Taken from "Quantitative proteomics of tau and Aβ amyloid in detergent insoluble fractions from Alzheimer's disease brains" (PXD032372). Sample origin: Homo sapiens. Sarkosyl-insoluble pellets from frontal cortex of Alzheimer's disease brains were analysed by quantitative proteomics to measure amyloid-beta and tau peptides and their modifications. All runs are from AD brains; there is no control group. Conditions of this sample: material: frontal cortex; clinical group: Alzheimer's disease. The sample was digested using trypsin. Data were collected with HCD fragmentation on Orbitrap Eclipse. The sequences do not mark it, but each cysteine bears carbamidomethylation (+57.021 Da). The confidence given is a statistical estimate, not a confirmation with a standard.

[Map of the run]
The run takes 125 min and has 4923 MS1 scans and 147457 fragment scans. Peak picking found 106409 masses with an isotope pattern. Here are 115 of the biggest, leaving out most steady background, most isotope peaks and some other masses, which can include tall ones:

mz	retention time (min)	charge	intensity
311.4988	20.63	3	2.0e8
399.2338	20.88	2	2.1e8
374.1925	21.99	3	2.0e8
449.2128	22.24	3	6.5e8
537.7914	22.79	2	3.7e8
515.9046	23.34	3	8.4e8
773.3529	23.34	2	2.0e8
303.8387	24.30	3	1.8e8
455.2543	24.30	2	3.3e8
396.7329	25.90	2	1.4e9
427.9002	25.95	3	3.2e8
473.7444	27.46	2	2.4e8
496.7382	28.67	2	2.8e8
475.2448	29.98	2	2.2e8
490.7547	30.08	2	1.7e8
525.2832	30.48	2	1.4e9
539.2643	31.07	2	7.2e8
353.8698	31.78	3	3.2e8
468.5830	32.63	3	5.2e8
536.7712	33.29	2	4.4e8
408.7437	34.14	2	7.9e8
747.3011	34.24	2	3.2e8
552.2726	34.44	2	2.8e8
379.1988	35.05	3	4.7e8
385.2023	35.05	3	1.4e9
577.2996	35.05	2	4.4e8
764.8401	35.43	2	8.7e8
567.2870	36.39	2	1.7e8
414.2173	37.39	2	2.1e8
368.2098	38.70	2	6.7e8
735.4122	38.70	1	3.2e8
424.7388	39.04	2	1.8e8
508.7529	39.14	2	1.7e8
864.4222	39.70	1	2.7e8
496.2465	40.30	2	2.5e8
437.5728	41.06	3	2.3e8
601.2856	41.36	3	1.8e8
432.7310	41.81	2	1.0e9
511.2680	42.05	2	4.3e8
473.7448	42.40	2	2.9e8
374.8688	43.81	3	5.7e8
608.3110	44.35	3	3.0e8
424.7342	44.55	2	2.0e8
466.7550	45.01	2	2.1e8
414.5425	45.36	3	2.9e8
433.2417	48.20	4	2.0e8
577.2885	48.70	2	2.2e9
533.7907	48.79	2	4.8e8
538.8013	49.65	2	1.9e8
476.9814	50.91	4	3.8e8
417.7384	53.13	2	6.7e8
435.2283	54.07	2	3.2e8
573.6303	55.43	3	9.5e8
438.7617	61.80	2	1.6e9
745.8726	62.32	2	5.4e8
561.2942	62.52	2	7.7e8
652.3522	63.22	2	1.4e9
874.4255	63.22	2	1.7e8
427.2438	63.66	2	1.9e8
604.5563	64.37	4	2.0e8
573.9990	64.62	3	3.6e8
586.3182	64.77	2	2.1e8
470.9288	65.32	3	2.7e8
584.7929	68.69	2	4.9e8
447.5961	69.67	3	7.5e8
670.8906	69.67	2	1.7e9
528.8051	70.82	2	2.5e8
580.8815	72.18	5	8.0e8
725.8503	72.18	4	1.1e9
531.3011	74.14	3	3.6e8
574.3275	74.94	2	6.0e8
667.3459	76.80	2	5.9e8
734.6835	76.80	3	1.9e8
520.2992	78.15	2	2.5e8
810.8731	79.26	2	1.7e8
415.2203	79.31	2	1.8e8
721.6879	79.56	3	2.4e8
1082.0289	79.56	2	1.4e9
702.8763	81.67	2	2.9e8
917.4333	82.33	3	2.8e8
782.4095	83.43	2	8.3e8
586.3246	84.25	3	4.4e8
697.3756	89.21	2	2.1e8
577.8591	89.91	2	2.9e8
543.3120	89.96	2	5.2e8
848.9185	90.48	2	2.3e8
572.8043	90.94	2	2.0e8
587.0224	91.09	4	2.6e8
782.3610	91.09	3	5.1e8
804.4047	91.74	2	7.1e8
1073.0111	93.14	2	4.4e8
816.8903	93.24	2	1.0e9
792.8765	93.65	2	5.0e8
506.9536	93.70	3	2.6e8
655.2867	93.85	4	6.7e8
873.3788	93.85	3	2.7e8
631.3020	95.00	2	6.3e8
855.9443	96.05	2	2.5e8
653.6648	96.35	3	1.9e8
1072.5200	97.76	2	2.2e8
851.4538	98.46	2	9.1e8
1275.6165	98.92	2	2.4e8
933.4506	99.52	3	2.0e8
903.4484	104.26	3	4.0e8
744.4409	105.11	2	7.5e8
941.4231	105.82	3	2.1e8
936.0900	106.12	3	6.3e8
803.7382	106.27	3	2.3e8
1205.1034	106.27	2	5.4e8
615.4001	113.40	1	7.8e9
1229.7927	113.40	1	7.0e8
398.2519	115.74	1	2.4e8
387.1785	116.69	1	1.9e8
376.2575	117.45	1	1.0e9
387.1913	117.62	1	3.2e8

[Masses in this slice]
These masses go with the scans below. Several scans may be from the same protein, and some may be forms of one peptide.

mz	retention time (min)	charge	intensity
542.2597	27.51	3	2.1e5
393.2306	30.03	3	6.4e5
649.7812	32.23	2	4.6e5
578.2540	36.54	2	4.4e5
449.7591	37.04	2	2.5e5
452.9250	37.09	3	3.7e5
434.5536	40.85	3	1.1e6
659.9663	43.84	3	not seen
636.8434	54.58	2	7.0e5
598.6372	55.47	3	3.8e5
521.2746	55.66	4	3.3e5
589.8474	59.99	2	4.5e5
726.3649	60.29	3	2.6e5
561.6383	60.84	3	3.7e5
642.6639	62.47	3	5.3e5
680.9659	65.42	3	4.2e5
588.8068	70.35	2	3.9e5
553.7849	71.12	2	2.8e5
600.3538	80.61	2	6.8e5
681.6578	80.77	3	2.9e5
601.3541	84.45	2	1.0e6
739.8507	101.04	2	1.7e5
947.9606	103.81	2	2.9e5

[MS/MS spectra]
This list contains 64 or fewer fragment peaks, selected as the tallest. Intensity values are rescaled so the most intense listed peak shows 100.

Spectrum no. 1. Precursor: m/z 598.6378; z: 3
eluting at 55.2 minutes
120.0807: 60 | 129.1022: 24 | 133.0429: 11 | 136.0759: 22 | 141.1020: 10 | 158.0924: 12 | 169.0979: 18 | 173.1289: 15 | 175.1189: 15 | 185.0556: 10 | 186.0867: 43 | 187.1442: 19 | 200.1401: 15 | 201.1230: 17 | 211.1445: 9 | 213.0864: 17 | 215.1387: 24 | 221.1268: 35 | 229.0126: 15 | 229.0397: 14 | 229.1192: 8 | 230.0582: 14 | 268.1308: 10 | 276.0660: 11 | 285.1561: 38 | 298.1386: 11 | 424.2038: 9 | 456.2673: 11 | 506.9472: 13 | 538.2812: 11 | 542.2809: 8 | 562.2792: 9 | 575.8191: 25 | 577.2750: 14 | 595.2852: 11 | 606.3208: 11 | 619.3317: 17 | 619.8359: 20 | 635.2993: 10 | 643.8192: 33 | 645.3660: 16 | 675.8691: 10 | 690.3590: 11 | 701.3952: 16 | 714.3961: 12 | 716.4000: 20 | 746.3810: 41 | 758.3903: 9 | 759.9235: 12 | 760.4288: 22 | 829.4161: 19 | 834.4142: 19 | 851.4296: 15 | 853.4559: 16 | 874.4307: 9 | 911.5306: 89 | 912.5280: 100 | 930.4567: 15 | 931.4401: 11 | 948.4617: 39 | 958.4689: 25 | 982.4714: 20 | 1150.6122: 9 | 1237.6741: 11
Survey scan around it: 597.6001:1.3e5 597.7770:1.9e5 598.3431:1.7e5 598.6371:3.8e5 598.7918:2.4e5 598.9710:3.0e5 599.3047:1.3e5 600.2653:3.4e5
Fragment annotation:
175.1189: y1+
645.3660: y6+
716.4000: y7+
853.4559: y8+
1150.6122: y11+
575.8191: y11++
1237.6741: y12+
619.3317: y12++
675.8691: y13++
759.9235: y15++
506.9472: y15+++
276.0660: b2+
158.0924: y1-NH3+
133.0429: a1+
619.8359: y12++ M+1
Top hit: CDPAISPSLHAAAQISR, fairly high

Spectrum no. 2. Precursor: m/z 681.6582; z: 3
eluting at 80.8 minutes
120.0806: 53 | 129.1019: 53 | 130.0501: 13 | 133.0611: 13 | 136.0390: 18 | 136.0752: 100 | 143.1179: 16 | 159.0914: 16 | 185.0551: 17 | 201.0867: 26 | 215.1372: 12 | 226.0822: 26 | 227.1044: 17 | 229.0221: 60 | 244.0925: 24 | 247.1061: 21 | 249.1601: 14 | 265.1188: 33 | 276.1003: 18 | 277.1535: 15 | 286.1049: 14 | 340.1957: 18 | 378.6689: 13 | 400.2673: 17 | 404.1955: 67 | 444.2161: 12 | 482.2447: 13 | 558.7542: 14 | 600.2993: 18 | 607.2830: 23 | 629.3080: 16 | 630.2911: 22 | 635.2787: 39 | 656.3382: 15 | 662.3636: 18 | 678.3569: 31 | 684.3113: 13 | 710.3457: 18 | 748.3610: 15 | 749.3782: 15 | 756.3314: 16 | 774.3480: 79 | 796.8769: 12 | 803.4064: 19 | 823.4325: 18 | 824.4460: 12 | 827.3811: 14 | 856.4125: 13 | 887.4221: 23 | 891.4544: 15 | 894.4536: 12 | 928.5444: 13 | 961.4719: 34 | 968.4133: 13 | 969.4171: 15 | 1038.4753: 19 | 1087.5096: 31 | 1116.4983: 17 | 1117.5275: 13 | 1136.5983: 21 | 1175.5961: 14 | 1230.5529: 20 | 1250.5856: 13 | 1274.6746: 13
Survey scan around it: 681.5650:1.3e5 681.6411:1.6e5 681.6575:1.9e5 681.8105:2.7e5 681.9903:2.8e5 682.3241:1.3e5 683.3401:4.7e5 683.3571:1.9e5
Fragment annotation:
656.3382: y6+
803.4064: y7+
961.4719: y9+
1175.5961: y11+
1274.6746: y12+
968.4133: b8+
129.1019: y1-H2O+
265.1188: a2+
120.0806: imm. F
136.0752: imm. Y
969.4171: b8+ M+1
Top hit: EYTDCVVTLSAFATEAHK selected as M+1, low

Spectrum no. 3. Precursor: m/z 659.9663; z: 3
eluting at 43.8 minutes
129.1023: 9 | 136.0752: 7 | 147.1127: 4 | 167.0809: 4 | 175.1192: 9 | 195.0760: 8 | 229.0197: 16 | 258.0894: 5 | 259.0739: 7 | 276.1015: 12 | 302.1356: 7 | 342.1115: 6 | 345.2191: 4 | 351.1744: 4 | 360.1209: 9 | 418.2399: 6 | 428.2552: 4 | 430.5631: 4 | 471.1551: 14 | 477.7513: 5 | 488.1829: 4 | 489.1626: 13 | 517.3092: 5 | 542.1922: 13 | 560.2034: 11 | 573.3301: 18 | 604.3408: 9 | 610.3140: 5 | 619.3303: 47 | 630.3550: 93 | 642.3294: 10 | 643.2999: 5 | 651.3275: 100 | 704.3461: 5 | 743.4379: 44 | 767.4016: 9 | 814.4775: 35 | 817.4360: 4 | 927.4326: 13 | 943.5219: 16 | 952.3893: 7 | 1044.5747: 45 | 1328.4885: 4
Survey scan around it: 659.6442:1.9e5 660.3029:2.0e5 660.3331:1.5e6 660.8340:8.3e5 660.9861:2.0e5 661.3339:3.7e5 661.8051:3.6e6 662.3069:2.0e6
Fragment annotation:
175.1192: y1+
418.2399: y4+
517.3092: y5+
604.3408: y6+
767.4016: y7+
927.4326: y8+
351.1744: b3+
952.3893: b8+
136.0752: imm. Y
Top hit: VHNPCTENVCYSVGVSR, fairly high
Likely also present: QM(+15.99)TEAIGPSTIR, 2+, precursor 660.33. Ions: b2+ 276.1015, y5+ 573.3301, y6+ 630.3550, y7+ 743.4379, y8+ 814.4775, y9+ 943.5219

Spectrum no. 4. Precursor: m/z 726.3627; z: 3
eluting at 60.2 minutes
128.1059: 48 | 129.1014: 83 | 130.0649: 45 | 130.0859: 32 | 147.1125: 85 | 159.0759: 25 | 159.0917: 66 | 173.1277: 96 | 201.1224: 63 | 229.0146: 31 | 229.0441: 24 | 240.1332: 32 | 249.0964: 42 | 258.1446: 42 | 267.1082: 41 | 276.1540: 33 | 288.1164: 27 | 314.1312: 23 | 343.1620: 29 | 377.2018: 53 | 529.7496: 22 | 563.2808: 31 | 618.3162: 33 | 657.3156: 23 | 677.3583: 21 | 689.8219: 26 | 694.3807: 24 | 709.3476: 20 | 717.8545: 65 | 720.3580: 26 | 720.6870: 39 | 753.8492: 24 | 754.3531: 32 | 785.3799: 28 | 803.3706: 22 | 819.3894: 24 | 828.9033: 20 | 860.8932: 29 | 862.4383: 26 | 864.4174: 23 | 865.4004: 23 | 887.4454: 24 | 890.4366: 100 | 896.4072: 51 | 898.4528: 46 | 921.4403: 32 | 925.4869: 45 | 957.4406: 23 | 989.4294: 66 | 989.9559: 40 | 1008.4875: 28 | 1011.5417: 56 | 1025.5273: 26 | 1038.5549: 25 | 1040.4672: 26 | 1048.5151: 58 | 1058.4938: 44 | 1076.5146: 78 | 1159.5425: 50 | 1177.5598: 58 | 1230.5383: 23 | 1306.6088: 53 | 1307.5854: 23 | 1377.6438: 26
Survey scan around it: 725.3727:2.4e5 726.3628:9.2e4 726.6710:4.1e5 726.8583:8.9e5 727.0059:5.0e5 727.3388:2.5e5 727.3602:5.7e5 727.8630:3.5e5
Fragment annotation:
147.1125: y1+
618.3162: y5+
925.4869: y8+
1038.5549: y9+
267.1082: b2+
129.1014: y1-H2O+
130.0859: y1-NH3+
258.1446: y2-NH3+
249.0964: b2-H2O+
720.3580: parent-H2O+++
720.6870: parent-NH3+++
Top hit: EHAQCLEGTILGHLSQQQK, fairly high
Likely also present: GRFEELSAWTEK, 2+, precursor 726.86. Ions: y2+ 276.1540, y3+ 377.2018, y4+ 563.2808, b8+ 890.4366, b9+ 1076.5146, b10+ 1177.5598, b11+ 1306.6088

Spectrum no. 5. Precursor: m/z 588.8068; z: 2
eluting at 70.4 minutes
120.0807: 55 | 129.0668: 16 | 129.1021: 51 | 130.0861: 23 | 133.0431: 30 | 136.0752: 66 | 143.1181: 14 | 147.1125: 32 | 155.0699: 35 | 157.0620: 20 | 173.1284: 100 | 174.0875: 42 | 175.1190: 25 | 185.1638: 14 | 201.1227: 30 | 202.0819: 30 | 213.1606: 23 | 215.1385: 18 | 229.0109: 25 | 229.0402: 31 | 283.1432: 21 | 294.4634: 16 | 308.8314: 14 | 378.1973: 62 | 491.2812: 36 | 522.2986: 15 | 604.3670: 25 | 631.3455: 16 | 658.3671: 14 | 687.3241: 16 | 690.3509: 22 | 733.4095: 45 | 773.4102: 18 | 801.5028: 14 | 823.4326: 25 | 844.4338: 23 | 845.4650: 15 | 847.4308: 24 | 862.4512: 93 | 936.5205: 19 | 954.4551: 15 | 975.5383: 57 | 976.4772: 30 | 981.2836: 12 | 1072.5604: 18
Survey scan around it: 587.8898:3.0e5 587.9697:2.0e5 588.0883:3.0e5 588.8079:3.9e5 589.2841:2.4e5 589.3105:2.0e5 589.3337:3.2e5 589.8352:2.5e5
Fragment annotation:
147.1125: y1+
378.1973: y4+
491.2812: y5+
604.3670: y6+
733.4095: y7+
862.4512: y8+
975.5383: y9+
202.0819: b2+
129.1021: y1-H2O+
130.0861: y1-NH3+
844.4338: y8-H2O+
174.0875: a2+
Top hit: NSLEELISGSK, high

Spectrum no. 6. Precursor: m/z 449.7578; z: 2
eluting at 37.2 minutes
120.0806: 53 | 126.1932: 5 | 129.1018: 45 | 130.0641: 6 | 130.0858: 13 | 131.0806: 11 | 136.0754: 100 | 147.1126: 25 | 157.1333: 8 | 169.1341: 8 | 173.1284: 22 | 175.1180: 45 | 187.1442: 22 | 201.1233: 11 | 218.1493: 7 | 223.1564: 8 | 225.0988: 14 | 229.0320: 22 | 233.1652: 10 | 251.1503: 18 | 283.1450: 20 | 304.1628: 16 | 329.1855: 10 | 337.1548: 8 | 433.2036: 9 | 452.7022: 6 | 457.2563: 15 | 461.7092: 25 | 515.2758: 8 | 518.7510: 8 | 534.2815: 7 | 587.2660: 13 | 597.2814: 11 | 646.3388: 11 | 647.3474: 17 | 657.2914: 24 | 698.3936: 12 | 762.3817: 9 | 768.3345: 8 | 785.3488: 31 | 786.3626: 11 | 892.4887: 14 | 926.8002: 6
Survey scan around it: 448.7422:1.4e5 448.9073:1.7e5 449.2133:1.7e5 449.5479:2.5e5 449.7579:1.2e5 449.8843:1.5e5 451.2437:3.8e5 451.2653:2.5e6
Fragment annotation:
175.1180: y1+
457.2563: y4+
698.3936: y6+
201.1233: b2+
329.1855: b3+
173.1284: a2+
Top hit: SIQIPANR, very low

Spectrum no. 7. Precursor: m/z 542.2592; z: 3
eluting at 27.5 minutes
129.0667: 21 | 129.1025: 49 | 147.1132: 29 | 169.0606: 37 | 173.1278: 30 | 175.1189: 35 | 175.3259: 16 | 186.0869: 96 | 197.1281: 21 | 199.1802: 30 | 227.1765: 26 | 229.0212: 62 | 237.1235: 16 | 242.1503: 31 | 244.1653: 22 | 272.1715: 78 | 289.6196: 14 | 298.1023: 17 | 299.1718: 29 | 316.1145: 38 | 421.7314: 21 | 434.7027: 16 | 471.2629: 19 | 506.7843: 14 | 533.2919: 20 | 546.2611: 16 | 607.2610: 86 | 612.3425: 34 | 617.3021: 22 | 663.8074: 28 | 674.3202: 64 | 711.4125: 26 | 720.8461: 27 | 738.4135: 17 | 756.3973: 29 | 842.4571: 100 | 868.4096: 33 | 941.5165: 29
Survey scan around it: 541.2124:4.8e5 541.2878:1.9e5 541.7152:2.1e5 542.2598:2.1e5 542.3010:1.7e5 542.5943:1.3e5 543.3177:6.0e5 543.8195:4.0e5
Fragment annotation:
175.1189: y1+
546.2611: y5+
617.3021: y6+
674.3202: y7+
868.4096: y9+
434.7027: y9++
607.2610: y12++
663.8074: y13++
186.0869: b2+
299.1718: b3+
169.0606: b2-NH3+
298.1023: internal EEG-H2O
316.1145: internal EEG
Top hit: GQLLSEEGHGAGQEGR, high
Likely also present: AAVMVHQLSK, 2+, precursor 542.30. Ions: y1+ 147.1132, b3+ 242.1503, y5+ 612.3425, y6+ 711.4125, y7+ 842.4571, y8+ 941.5165

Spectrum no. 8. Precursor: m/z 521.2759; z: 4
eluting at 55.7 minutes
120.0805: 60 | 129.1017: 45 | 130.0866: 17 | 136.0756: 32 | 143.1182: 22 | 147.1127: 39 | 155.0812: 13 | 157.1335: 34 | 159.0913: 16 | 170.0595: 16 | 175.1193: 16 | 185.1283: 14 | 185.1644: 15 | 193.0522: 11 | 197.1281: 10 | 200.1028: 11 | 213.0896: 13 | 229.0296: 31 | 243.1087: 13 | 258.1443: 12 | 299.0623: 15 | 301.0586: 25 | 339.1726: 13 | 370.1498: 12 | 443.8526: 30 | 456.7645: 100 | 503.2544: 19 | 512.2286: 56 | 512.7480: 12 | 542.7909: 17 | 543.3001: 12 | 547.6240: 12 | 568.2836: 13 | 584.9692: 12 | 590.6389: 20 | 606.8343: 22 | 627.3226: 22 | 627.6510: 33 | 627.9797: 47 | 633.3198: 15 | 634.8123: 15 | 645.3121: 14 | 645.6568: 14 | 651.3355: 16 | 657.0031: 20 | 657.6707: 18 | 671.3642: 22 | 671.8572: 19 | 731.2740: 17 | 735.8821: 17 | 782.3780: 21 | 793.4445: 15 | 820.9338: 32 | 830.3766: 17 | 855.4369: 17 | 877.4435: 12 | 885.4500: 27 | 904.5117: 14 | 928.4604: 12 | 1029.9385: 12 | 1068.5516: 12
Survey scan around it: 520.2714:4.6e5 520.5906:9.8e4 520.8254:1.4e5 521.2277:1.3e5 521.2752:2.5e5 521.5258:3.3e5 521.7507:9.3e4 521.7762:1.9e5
Fragment annotation:
175.1193: y1+
456.7645: y7++
542.7909: y9++
606.8343: y10++
671.3642: y11++
735.8821: y12++
820.9338: y14++
547.6240: y14+++
885.4500: y15++
590.6389: y15+++
633.3198: y16+++
657.0031: y17+++
185.1283: b2+
157.1335: a2+
Top hit: IAQEGLEEKGDPEELLRR, high

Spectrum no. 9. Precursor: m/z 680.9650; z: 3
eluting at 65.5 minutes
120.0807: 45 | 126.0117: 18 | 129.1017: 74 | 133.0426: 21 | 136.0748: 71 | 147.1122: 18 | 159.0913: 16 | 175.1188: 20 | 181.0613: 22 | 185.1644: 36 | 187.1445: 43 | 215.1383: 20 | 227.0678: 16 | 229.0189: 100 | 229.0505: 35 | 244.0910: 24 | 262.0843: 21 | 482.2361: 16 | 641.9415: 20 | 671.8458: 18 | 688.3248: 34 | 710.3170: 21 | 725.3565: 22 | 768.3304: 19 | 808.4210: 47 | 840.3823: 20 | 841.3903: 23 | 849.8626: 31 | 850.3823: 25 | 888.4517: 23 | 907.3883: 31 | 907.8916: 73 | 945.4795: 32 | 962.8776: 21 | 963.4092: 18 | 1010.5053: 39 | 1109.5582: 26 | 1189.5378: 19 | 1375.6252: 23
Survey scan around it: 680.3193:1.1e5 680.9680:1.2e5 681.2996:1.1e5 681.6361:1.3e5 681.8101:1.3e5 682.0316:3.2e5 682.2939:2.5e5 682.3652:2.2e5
Fragment annotation:
175.1188: y1+
808.4210: y7+
945.4795: y8+
1189.5378: y10+
1375.6252: y11+
688.3248: y11++
768.3304: y12++
849.8626: y13++
907.3883: y14++
962.8776: y15-NH3++
133.0426: imm. C(cam)
136.0748: imm. Y
159.0913: imm. W
Top hit: VQDYCWEDHGYSLVNR, high

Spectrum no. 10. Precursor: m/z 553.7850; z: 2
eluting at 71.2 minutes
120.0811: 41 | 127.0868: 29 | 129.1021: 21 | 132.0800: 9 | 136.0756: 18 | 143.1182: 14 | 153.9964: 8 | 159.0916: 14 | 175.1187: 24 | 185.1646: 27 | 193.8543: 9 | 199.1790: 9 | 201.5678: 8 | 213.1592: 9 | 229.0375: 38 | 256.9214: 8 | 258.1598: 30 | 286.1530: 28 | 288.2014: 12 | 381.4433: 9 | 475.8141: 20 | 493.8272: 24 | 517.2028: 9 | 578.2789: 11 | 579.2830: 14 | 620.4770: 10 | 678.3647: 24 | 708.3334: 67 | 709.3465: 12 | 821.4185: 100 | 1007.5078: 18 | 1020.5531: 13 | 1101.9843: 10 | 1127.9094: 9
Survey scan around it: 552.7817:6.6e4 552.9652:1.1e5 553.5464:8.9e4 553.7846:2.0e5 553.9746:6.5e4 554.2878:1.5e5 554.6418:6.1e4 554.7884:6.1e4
Fragment annotation:
175.1187: y1+
579.2830: y4+
708.3334: y5+
821.4185: y6+
1007.5078: y7+
286.1530: b2+
258.1598: a2+
120.0811: imm. F
159.0916: imm. W
Top hit: VWIEQFER, high

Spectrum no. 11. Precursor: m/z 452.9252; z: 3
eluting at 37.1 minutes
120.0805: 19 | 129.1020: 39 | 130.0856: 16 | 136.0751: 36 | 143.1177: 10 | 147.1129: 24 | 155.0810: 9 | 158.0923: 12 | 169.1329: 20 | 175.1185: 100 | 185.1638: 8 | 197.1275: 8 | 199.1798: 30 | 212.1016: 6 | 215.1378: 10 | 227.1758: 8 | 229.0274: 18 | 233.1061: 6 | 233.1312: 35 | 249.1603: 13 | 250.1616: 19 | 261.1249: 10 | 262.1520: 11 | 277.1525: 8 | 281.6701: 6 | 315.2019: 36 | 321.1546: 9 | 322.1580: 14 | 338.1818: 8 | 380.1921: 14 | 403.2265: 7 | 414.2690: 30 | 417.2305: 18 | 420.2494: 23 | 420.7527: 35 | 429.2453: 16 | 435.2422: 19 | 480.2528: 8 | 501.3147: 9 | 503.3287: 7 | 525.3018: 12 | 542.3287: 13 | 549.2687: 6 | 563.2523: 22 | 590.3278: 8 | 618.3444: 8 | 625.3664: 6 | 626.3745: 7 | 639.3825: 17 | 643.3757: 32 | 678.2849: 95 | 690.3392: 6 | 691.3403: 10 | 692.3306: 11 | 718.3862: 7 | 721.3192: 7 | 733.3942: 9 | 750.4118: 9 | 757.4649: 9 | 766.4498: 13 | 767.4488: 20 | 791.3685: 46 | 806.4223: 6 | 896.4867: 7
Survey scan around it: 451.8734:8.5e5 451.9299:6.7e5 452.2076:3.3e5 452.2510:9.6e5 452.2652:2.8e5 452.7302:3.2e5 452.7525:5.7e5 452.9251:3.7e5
Fragment annotation:
147.1129: y1+
414.2690: y4+
542.3287: y5+
639.3825: y6+
380.1921: b3+
590.3278: b5+
718.3862: b6+
129.1020: y1-H2O+
130.0856: y1-NH3+
525.3018: y5-NH3+
750.4118: y7-NH3+
215.1378: a2+
Top hit: IEHPLQPQPGLK, high

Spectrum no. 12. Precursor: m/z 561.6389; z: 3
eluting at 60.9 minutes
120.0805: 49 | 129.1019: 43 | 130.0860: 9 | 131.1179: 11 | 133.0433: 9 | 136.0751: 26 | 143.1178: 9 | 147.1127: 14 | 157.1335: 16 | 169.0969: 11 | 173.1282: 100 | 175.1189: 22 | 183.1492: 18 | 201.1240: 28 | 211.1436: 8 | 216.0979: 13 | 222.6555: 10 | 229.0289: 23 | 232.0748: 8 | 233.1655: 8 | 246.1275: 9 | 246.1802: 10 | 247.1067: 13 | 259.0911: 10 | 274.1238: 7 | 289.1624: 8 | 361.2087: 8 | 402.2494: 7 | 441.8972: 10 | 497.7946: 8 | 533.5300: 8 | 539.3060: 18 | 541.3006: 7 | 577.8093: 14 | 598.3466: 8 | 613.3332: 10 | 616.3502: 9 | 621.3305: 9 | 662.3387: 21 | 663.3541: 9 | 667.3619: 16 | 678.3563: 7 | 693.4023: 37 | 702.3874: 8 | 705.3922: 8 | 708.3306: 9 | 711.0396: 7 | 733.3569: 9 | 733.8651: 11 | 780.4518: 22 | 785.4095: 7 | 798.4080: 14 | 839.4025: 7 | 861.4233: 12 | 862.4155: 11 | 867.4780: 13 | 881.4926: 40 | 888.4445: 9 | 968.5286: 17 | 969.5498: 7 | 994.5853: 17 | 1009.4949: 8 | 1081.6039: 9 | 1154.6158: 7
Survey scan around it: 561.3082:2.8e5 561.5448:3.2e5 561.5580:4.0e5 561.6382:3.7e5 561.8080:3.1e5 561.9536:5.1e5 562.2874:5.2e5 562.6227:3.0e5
Fragment annotation:
175.1189: y1+
780.4518: y6+
867.4780: y7+
968.5286: y8+
1081.6039: y9+
541.3006: y9++
705.3922: y12++
785.4095: y13++
274.1238: b2+
798.4080: b7-H2O+
246.1275: a2+
133.0433: imm. C(cam)
Top hit: LCSQLLTSHQNLLR, fairly high

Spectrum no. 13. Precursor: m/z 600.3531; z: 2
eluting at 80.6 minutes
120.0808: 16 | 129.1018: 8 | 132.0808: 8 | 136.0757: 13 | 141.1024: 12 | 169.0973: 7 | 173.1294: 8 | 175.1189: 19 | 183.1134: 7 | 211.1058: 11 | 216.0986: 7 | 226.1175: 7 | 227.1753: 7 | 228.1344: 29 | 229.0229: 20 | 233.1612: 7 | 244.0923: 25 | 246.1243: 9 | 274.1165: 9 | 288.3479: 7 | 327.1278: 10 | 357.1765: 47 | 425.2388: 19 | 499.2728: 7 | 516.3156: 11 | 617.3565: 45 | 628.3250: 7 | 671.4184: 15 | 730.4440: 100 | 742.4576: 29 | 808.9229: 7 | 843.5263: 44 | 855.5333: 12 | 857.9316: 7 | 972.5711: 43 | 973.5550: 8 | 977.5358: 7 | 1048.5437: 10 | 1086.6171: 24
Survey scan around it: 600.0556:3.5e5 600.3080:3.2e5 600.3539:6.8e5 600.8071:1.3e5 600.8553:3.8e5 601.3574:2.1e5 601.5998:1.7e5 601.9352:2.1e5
Fragment annotation:
175.1189: y1+
516.3156: y4+
617.3565: y5+
730.4440: y6+
843.5263: y7+
972.5711: y8+
1086.6171: y9+
228.1344: b2+
357.1765: b3+
211.1058: b2-NH3+
216.0986: internal NE-CO
227.1753: internal II
244.0923: internal NE
Top hit: INEIITVLER, high

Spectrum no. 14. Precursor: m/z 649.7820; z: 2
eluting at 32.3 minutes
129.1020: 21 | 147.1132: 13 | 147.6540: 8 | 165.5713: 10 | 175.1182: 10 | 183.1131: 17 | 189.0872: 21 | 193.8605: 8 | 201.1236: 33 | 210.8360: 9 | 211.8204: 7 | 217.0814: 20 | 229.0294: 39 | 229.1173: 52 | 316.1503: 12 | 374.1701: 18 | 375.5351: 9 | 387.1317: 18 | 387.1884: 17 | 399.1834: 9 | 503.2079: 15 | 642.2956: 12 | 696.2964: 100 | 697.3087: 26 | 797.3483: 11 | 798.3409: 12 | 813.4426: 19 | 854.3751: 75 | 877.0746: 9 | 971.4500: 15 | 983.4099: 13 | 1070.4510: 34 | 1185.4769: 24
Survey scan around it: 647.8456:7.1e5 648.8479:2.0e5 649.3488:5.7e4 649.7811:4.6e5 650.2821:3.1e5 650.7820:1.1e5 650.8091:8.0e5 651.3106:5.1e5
Fragment annotation:
147.1132: y1+
696.2964: y5+
797.3483: y6+
399.1834: y6++
854.3751: y7+
983.4099: y8+
1070.4510: y9+
1185.4769: y10+
229.1173: b2+
316.1503: b3+
129.1020: y1-H2O+
201.1236: a2+
189.0872: internal SE-CO
217.0814: internal SE
387.1317: internal PCE
Top hit: LDSEGTPCEYK, high

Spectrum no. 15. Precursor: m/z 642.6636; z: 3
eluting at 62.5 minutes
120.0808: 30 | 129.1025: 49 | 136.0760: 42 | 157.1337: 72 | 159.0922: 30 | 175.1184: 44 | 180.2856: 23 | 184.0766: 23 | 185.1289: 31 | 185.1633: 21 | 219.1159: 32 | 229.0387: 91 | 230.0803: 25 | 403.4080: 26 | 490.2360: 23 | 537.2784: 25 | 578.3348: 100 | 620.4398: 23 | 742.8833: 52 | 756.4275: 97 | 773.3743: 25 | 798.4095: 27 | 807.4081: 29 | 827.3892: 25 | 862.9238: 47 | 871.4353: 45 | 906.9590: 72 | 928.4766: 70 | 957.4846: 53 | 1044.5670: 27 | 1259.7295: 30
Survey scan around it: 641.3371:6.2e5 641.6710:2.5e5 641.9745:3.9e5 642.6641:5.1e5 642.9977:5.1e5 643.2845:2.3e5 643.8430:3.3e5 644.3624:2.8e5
Relative to scan 8, this peptide measures about 156.11 Da lighter. Recurring here: that scan's b2+ and y1+. Shifted by that mass, divided by the ion's charge: that scan's y14++ to 742.8833 (y13++ here), y15++ to 807.4081 (y14++ here).
Fragment annotation:
175.1184: y1+
756.4275: y6+
928.4766: y8+
742.8833: y13++
807.4081: y14++
906.9590: y16++
185.1289: b2+
798.4095: y14-H2O++
862.9238: y15-NH3++
157.1337: a2+
Top hit: IAQEGLEEKGDPEELLR, high

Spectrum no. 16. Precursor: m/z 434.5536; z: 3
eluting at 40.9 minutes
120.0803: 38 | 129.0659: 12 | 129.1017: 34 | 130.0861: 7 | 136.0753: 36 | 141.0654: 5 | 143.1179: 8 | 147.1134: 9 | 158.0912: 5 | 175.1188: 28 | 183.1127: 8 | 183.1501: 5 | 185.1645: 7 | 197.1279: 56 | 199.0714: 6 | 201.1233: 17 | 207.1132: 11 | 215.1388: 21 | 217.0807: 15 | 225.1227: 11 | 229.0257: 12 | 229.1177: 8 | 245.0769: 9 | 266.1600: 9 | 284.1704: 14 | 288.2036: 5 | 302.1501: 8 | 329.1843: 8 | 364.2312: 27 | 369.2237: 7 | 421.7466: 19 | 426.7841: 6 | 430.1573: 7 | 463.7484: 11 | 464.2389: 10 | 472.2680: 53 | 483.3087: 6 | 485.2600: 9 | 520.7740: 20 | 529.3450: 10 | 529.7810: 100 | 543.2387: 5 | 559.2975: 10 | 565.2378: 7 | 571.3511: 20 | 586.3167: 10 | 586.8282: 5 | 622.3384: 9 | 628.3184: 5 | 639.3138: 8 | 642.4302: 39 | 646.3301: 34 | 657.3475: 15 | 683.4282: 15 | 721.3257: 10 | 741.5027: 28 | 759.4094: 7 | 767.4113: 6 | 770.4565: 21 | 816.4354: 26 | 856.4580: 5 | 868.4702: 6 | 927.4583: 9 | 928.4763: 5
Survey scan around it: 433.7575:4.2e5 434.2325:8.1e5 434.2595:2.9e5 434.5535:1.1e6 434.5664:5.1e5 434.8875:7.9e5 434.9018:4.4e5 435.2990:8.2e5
Fragment annotation:
147.1134: y1+
284.1704: y2+
559.2975: y4+
646.3301: y5+
759.4094: y6+
816.4354: y7+
229.1177: b2+
543.2387: b5+
129.1017: y1-H2O+
130.0861: y1-NH3+
266.1600: y2-H2O+
628.3184: y5-H2O+
927.4583: y8-NH3+
463.7484: y8-H2O++
464.2389: y8-NH3++
201.1233: a2+
430.1573: internal DEQG
120.0803: imm. F
Top hit: LDEQGLSFQHK, high

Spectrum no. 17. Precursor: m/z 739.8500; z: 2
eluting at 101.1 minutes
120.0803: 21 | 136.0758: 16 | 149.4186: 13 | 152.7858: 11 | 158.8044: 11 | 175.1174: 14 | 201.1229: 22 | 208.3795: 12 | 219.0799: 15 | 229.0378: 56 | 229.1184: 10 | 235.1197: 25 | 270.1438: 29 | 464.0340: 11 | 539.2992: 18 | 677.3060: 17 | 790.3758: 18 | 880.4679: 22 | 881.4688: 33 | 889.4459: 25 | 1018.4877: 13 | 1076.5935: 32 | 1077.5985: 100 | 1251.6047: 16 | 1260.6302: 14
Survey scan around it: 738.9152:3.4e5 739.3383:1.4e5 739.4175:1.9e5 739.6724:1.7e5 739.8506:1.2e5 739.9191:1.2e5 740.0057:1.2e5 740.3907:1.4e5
Fragment annotation:
175.1174: y1+
677.3060: y5+
790.3758: y6+
1018.4877: y8+
1260.6302: y10+
219.0799: b2+
889.4459: b8+
Top hit: SMLEEVISNWDR, high

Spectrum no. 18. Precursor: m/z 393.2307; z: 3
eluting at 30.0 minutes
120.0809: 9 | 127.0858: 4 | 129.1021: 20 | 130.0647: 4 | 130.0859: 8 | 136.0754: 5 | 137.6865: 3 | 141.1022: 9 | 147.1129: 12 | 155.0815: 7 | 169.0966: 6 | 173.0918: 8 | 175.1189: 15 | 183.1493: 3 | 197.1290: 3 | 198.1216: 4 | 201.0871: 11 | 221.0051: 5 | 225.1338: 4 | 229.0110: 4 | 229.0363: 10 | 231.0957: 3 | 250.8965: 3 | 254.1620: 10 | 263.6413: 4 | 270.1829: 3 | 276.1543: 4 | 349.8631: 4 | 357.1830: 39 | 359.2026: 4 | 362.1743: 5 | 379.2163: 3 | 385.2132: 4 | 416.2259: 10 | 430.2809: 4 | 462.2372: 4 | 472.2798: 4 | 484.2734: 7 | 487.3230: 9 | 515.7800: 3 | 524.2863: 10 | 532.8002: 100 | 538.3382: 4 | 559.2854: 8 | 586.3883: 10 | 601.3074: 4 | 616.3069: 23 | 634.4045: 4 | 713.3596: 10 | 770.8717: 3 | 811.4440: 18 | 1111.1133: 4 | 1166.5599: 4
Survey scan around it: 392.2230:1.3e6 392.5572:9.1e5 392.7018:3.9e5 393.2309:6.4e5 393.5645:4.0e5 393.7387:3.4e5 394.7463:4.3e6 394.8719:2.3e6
Fragment annotation:
175.1189: y1+
359.2026: y3+
416.2259: y4+
601.3074: y6+
811.4440: y8+
484.2734: y9++
532.8002: y10++
634.4045: b6+
263.6413: y5-H2O++
524.2863: y10-NH3++
183.1493: a2+
Top hit: IPRPLGQGPSR, high

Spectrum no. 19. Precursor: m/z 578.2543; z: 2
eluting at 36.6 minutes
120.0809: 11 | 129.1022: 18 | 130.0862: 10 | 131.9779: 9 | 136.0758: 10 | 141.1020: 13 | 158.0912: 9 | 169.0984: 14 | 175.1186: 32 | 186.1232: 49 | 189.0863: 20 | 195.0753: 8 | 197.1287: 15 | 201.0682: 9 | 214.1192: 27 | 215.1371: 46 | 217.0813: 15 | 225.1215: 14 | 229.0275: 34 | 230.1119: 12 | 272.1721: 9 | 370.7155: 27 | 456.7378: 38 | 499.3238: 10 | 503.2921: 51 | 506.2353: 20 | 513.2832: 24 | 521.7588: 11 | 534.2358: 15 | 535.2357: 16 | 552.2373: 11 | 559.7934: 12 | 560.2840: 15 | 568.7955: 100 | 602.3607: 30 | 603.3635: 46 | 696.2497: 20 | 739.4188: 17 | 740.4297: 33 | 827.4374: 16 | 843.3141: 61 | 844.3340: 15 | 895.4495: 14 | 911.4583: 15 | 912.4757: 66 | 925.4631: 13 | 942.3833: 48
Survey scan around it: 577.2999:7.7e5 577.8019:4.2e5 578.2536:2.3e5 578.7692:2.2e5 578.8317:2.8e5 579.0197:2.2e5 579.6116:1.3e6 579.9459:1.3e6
Fragment annotation:
175.1186: y1+
696.2497: y5+
843.3141: y6+
942.3833: y7+
214.1192: b2+
158.0912: y1-NH3+
186.1232: a2+
120.0809: imm. F
Top hit: NVVFNCSCR, high
Likely also present: ELGDHVTNLR, 2+, precursor 577.30. Ions: y4+ 503.2921, b5+ 552.2373, y5+ 602.3607, y6+ 739.4188, y8+ 911.4583

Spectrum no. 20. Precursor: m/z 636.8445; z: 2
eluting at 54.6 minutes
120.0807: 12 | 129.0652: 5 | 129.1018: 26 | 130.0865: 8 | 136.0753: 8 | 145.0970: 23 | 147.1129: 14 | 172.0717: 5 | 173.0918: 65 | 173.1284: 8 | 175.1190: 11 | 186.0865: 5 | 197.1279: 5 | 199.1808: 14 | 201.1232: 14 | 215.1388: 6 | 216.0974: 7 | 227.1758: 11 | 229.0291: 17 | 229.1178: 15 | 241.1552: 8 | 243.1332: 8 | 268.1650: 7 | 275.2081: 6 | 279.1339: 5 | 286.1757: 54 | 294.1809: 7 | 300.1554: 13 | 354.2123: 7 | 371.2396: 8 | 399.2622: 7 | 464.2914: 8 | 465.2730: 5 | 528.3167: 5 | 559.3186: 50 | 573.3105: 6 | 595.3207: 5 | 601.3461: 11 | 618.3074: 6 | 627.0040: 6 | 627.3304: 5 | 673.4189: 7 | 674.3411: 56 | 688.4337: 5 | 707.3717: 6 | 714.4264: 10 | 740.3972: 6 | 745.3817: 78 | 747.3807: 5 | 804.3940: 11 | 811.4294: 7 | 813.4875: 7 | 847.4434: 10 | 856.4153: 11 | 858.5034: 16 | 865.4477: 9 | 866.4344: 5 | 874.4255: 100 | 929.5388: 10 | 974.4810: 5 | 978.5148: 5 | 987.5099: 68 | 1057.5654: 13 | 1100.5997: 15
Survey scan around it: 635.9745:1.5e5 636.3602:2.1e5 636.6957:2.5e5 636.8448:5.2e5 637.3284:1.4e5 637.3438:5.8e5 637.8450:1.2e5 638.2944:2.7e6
Fragment annotation: nothing assigned
Top hit: no confident match

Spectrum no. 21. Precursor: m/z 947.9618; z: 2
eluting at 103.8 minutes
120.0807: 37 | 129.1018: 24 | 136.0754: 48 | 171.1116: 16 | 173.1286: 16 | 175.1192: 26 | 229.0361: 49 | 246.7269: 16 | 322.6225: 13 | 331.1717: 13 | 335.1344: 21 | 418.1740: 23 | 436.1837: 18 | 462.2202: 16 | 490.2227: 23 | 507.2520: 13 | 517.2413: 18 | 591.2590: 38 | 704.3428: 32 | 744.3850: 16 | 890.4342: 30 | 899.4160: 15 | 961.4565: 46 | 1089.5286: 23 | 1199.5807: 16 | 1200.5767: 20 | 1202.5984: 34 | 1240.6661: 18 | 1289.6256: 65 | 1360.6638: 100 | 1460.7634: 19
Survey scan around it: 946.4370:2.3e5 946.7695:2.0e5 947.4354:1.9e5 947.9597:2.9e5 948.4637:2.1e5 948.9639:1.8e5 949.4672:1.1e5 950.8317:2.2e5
Fragment annotation:
462.2202: y4+
591.2590: y5+
704.3428: y6+
890.4342: y7+
961.4565: y8+
1089.5286: y9+
1202.5984: y10+
1289.6256: y11+
1360.6638: y12+
335.1344: b3+
436.1837: b4+
129.1018: y1-H2O+
418.1740: b4-H2O+
517.2413: b5-H2O+
171.1116: internal VA
136.0754: imm. Y
Top hit: YGNTVASLQAWLEDAEK, high

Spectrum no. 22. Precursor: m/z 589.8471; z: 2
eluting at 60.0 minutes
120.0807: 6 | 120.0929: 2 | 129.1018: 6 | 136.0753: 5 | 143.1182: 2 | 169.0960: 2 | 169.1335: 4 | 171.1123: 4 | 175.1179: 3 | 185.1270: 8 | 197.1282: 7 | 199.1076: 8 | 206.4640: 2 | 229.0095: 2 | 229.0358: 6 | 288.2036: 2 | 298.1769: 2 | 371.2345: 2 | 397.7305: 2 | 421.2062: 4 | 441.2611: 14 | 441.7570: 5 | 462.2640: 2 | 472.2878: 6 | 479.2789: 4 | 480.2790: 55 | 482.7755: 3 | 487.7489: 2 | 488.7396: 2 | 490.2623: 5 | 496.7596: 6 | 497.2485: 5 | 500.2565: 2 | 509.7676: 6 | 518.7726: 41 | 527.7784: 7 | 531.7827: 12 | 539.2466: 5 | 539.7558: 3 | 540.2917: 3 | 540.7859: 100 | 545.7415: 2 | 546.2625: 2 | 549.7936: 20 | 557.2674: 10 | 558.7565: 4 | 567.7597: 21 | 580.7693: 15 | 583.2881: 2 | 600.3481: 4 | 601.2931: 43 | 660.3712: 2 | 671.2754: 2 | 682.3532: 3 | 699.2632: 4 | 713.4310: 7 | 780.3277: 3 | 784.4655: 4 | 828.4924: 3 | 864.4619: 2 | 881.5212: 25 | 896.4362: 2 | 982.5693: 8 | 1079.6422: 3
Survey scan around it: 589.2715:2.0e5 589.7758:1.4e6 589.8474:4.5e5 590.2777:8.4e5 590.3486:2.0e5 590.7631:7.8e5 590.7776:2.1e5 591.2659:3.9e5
Fragment annotation:
175.1179: y1+
472.2878: y4+
600.3481: y5+
713.4310: y6+
784.4655: y7+
881.5212: y8+
441.2611: y8++
982.5693: y9+
197.1282: b2+
298.1769: b3+
482.7755: y9-H2O++
169.1335: a2+
Top hit: VPTPALQPLSR, high

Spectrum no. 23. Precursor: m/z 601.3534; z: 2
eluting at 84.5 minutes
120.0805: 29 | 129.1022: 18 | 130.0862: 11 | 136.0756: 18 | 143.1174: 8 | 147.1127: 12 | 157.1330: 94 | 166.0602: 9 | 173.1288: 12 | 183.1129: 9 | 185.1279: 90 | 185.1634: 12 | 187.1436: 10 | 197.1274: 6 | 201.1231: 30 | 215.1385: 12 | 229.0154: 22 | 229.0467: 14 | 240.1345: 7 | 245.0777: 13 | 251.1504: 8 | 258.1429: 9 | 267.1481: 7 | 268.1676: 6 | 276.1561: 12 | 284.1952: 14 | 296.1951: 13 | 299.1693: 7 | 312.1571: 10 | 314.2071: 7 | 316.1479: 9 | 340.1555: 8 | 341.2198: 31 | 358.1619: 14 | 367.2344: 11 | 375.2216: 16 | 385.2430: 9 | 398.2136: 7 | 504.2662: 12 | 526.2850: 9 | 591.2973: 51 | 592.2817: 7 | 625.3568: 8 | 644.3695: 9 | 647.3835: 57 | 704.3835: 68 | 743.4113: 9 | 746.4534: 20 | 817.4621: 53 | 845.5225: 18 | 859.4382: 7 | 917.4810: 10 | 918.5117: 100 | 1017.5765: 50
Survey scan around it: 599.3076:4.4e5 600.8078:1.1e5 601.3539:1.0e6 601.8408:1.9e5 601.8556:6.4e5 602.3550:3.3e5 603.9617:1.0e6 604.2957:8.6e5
Fragment annotation:
147.1127: y1+
276.1561: y2+
375.2216: y3+
504.2662: y4+
591.2973: y5+
704.3835: y6+
817.4621: y7+
918.5117: y8+
1017.5765: y9+
185.1279: b2+
284.1952: b3+
385.2430: b4+
129.1022: y1-H2O+
130.0862: y1-NH3+
258.1429: y2-H2O+
367.2344: b4-H2O+
157.1330: a2+
173.1288: internal VT-CO
183.1129: internal VT-H2O
187.1436: internal TL-CO
197.1274: internal TL-H2O
201.1231: internal VT
215.1385: internal TL
296.1951: internal LVT-H2O
314.2071: internal LVT
316.1479: internal SEV
Top hit: ALVTLLSEVEK, high
Likely also present: EDIVVPVYLR, 2+, precursor 601.84. Ions: b2+ 245.0777, b3+ 358.1619, y5+ 647.3835, y6+ 746.4534, y7+ 845.5225

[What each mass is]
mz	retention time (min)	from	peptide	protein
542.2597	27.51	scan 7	GQLLSEEGHGAGQEGR	SYNE1
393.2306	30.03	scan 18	IPRPLGQGPSR	SESN1
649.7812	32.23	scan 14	LDSEGTPCEYK	SIPA1L2
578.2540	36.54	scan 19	NVVFNCSCR	SIPA1L2
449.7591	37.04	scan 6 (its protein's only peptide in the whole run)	SIQIPANR (only a guess)	DENND4A, if the peptide is right (rests on one peptide)
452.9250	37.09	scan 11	IEHPLQPQPGLK	SYNE1
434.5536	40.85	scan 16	LDEQGLSFQHK	SIPA1L2
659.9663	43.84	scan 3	VHNPCTENVCYSVGVSR	SIPA1L2
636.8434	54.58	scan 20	unknown	-
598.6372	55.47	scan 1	CDPAISPSLHAAAQISR	SIPA1L2
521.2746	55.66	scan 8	IAQEGLEEKGDPEELLRR	SYNE1
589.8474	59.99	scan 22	VPTPALQPLSR	SIPA1L2
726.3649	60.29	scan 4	EHAQCLEGTILGHLSQQQK	SYNE1
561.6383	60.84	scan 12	LCSQLLTSHQNLLR	SYNE1
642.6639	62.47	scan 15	IAQEGLEEKGDPEELLR	SYNE1
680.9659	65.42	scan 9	VQDYCWEDHGYSLVNR	SESN1
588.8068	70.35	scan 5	NSLEELISGSK	SYNE1
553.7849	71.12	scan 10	VWIEQFER	SYNE1
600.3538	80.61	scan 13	INEIITVLER	SYNE1
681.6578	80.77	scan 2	EYTDCVVTLSAFATEAHK selected as M+1 (uncertain)	SYNE1, if the peptide is right
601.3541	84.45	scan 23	ALVTLLSEVEK	SYNE1
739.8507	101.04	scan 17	SMLEEVISNWDR	SYNE1
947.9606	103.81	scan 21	YGNTVASLQAWLEDAEK	SYNE1

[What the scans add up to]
- Scans 1, 3, 14, 16, 19 and 22: 6 peptides of Signal-induced proliferation-associated 1-like protein 2 (SIPA1L2, Q9P2F8). These scans cover residues 236-252, 598-608, 737-753, 890-898, 1047-1057 and 1069-1079 of its 1722 residues.
- Scans 4, 5, 7, 8, 10, 11, 12, 13, 15, 17, 21 and 23: 12 peptides of Nesprin-1 (SYNE1, Q8NF91). These scans cover residues 325-332, 606-634, 834-843, 945-962, 1216-1226, 1243-1253, 1538-1556, 2581-2610 and 2756-2767 of its 8797 residues. Scan 2 may belong here too.
- Scans 9 and 18: 2 peptides of Sestrin-1 (SESN1, Q9Y6P5). These scans cover residues 40-50 and 351-366 of its 492 residues.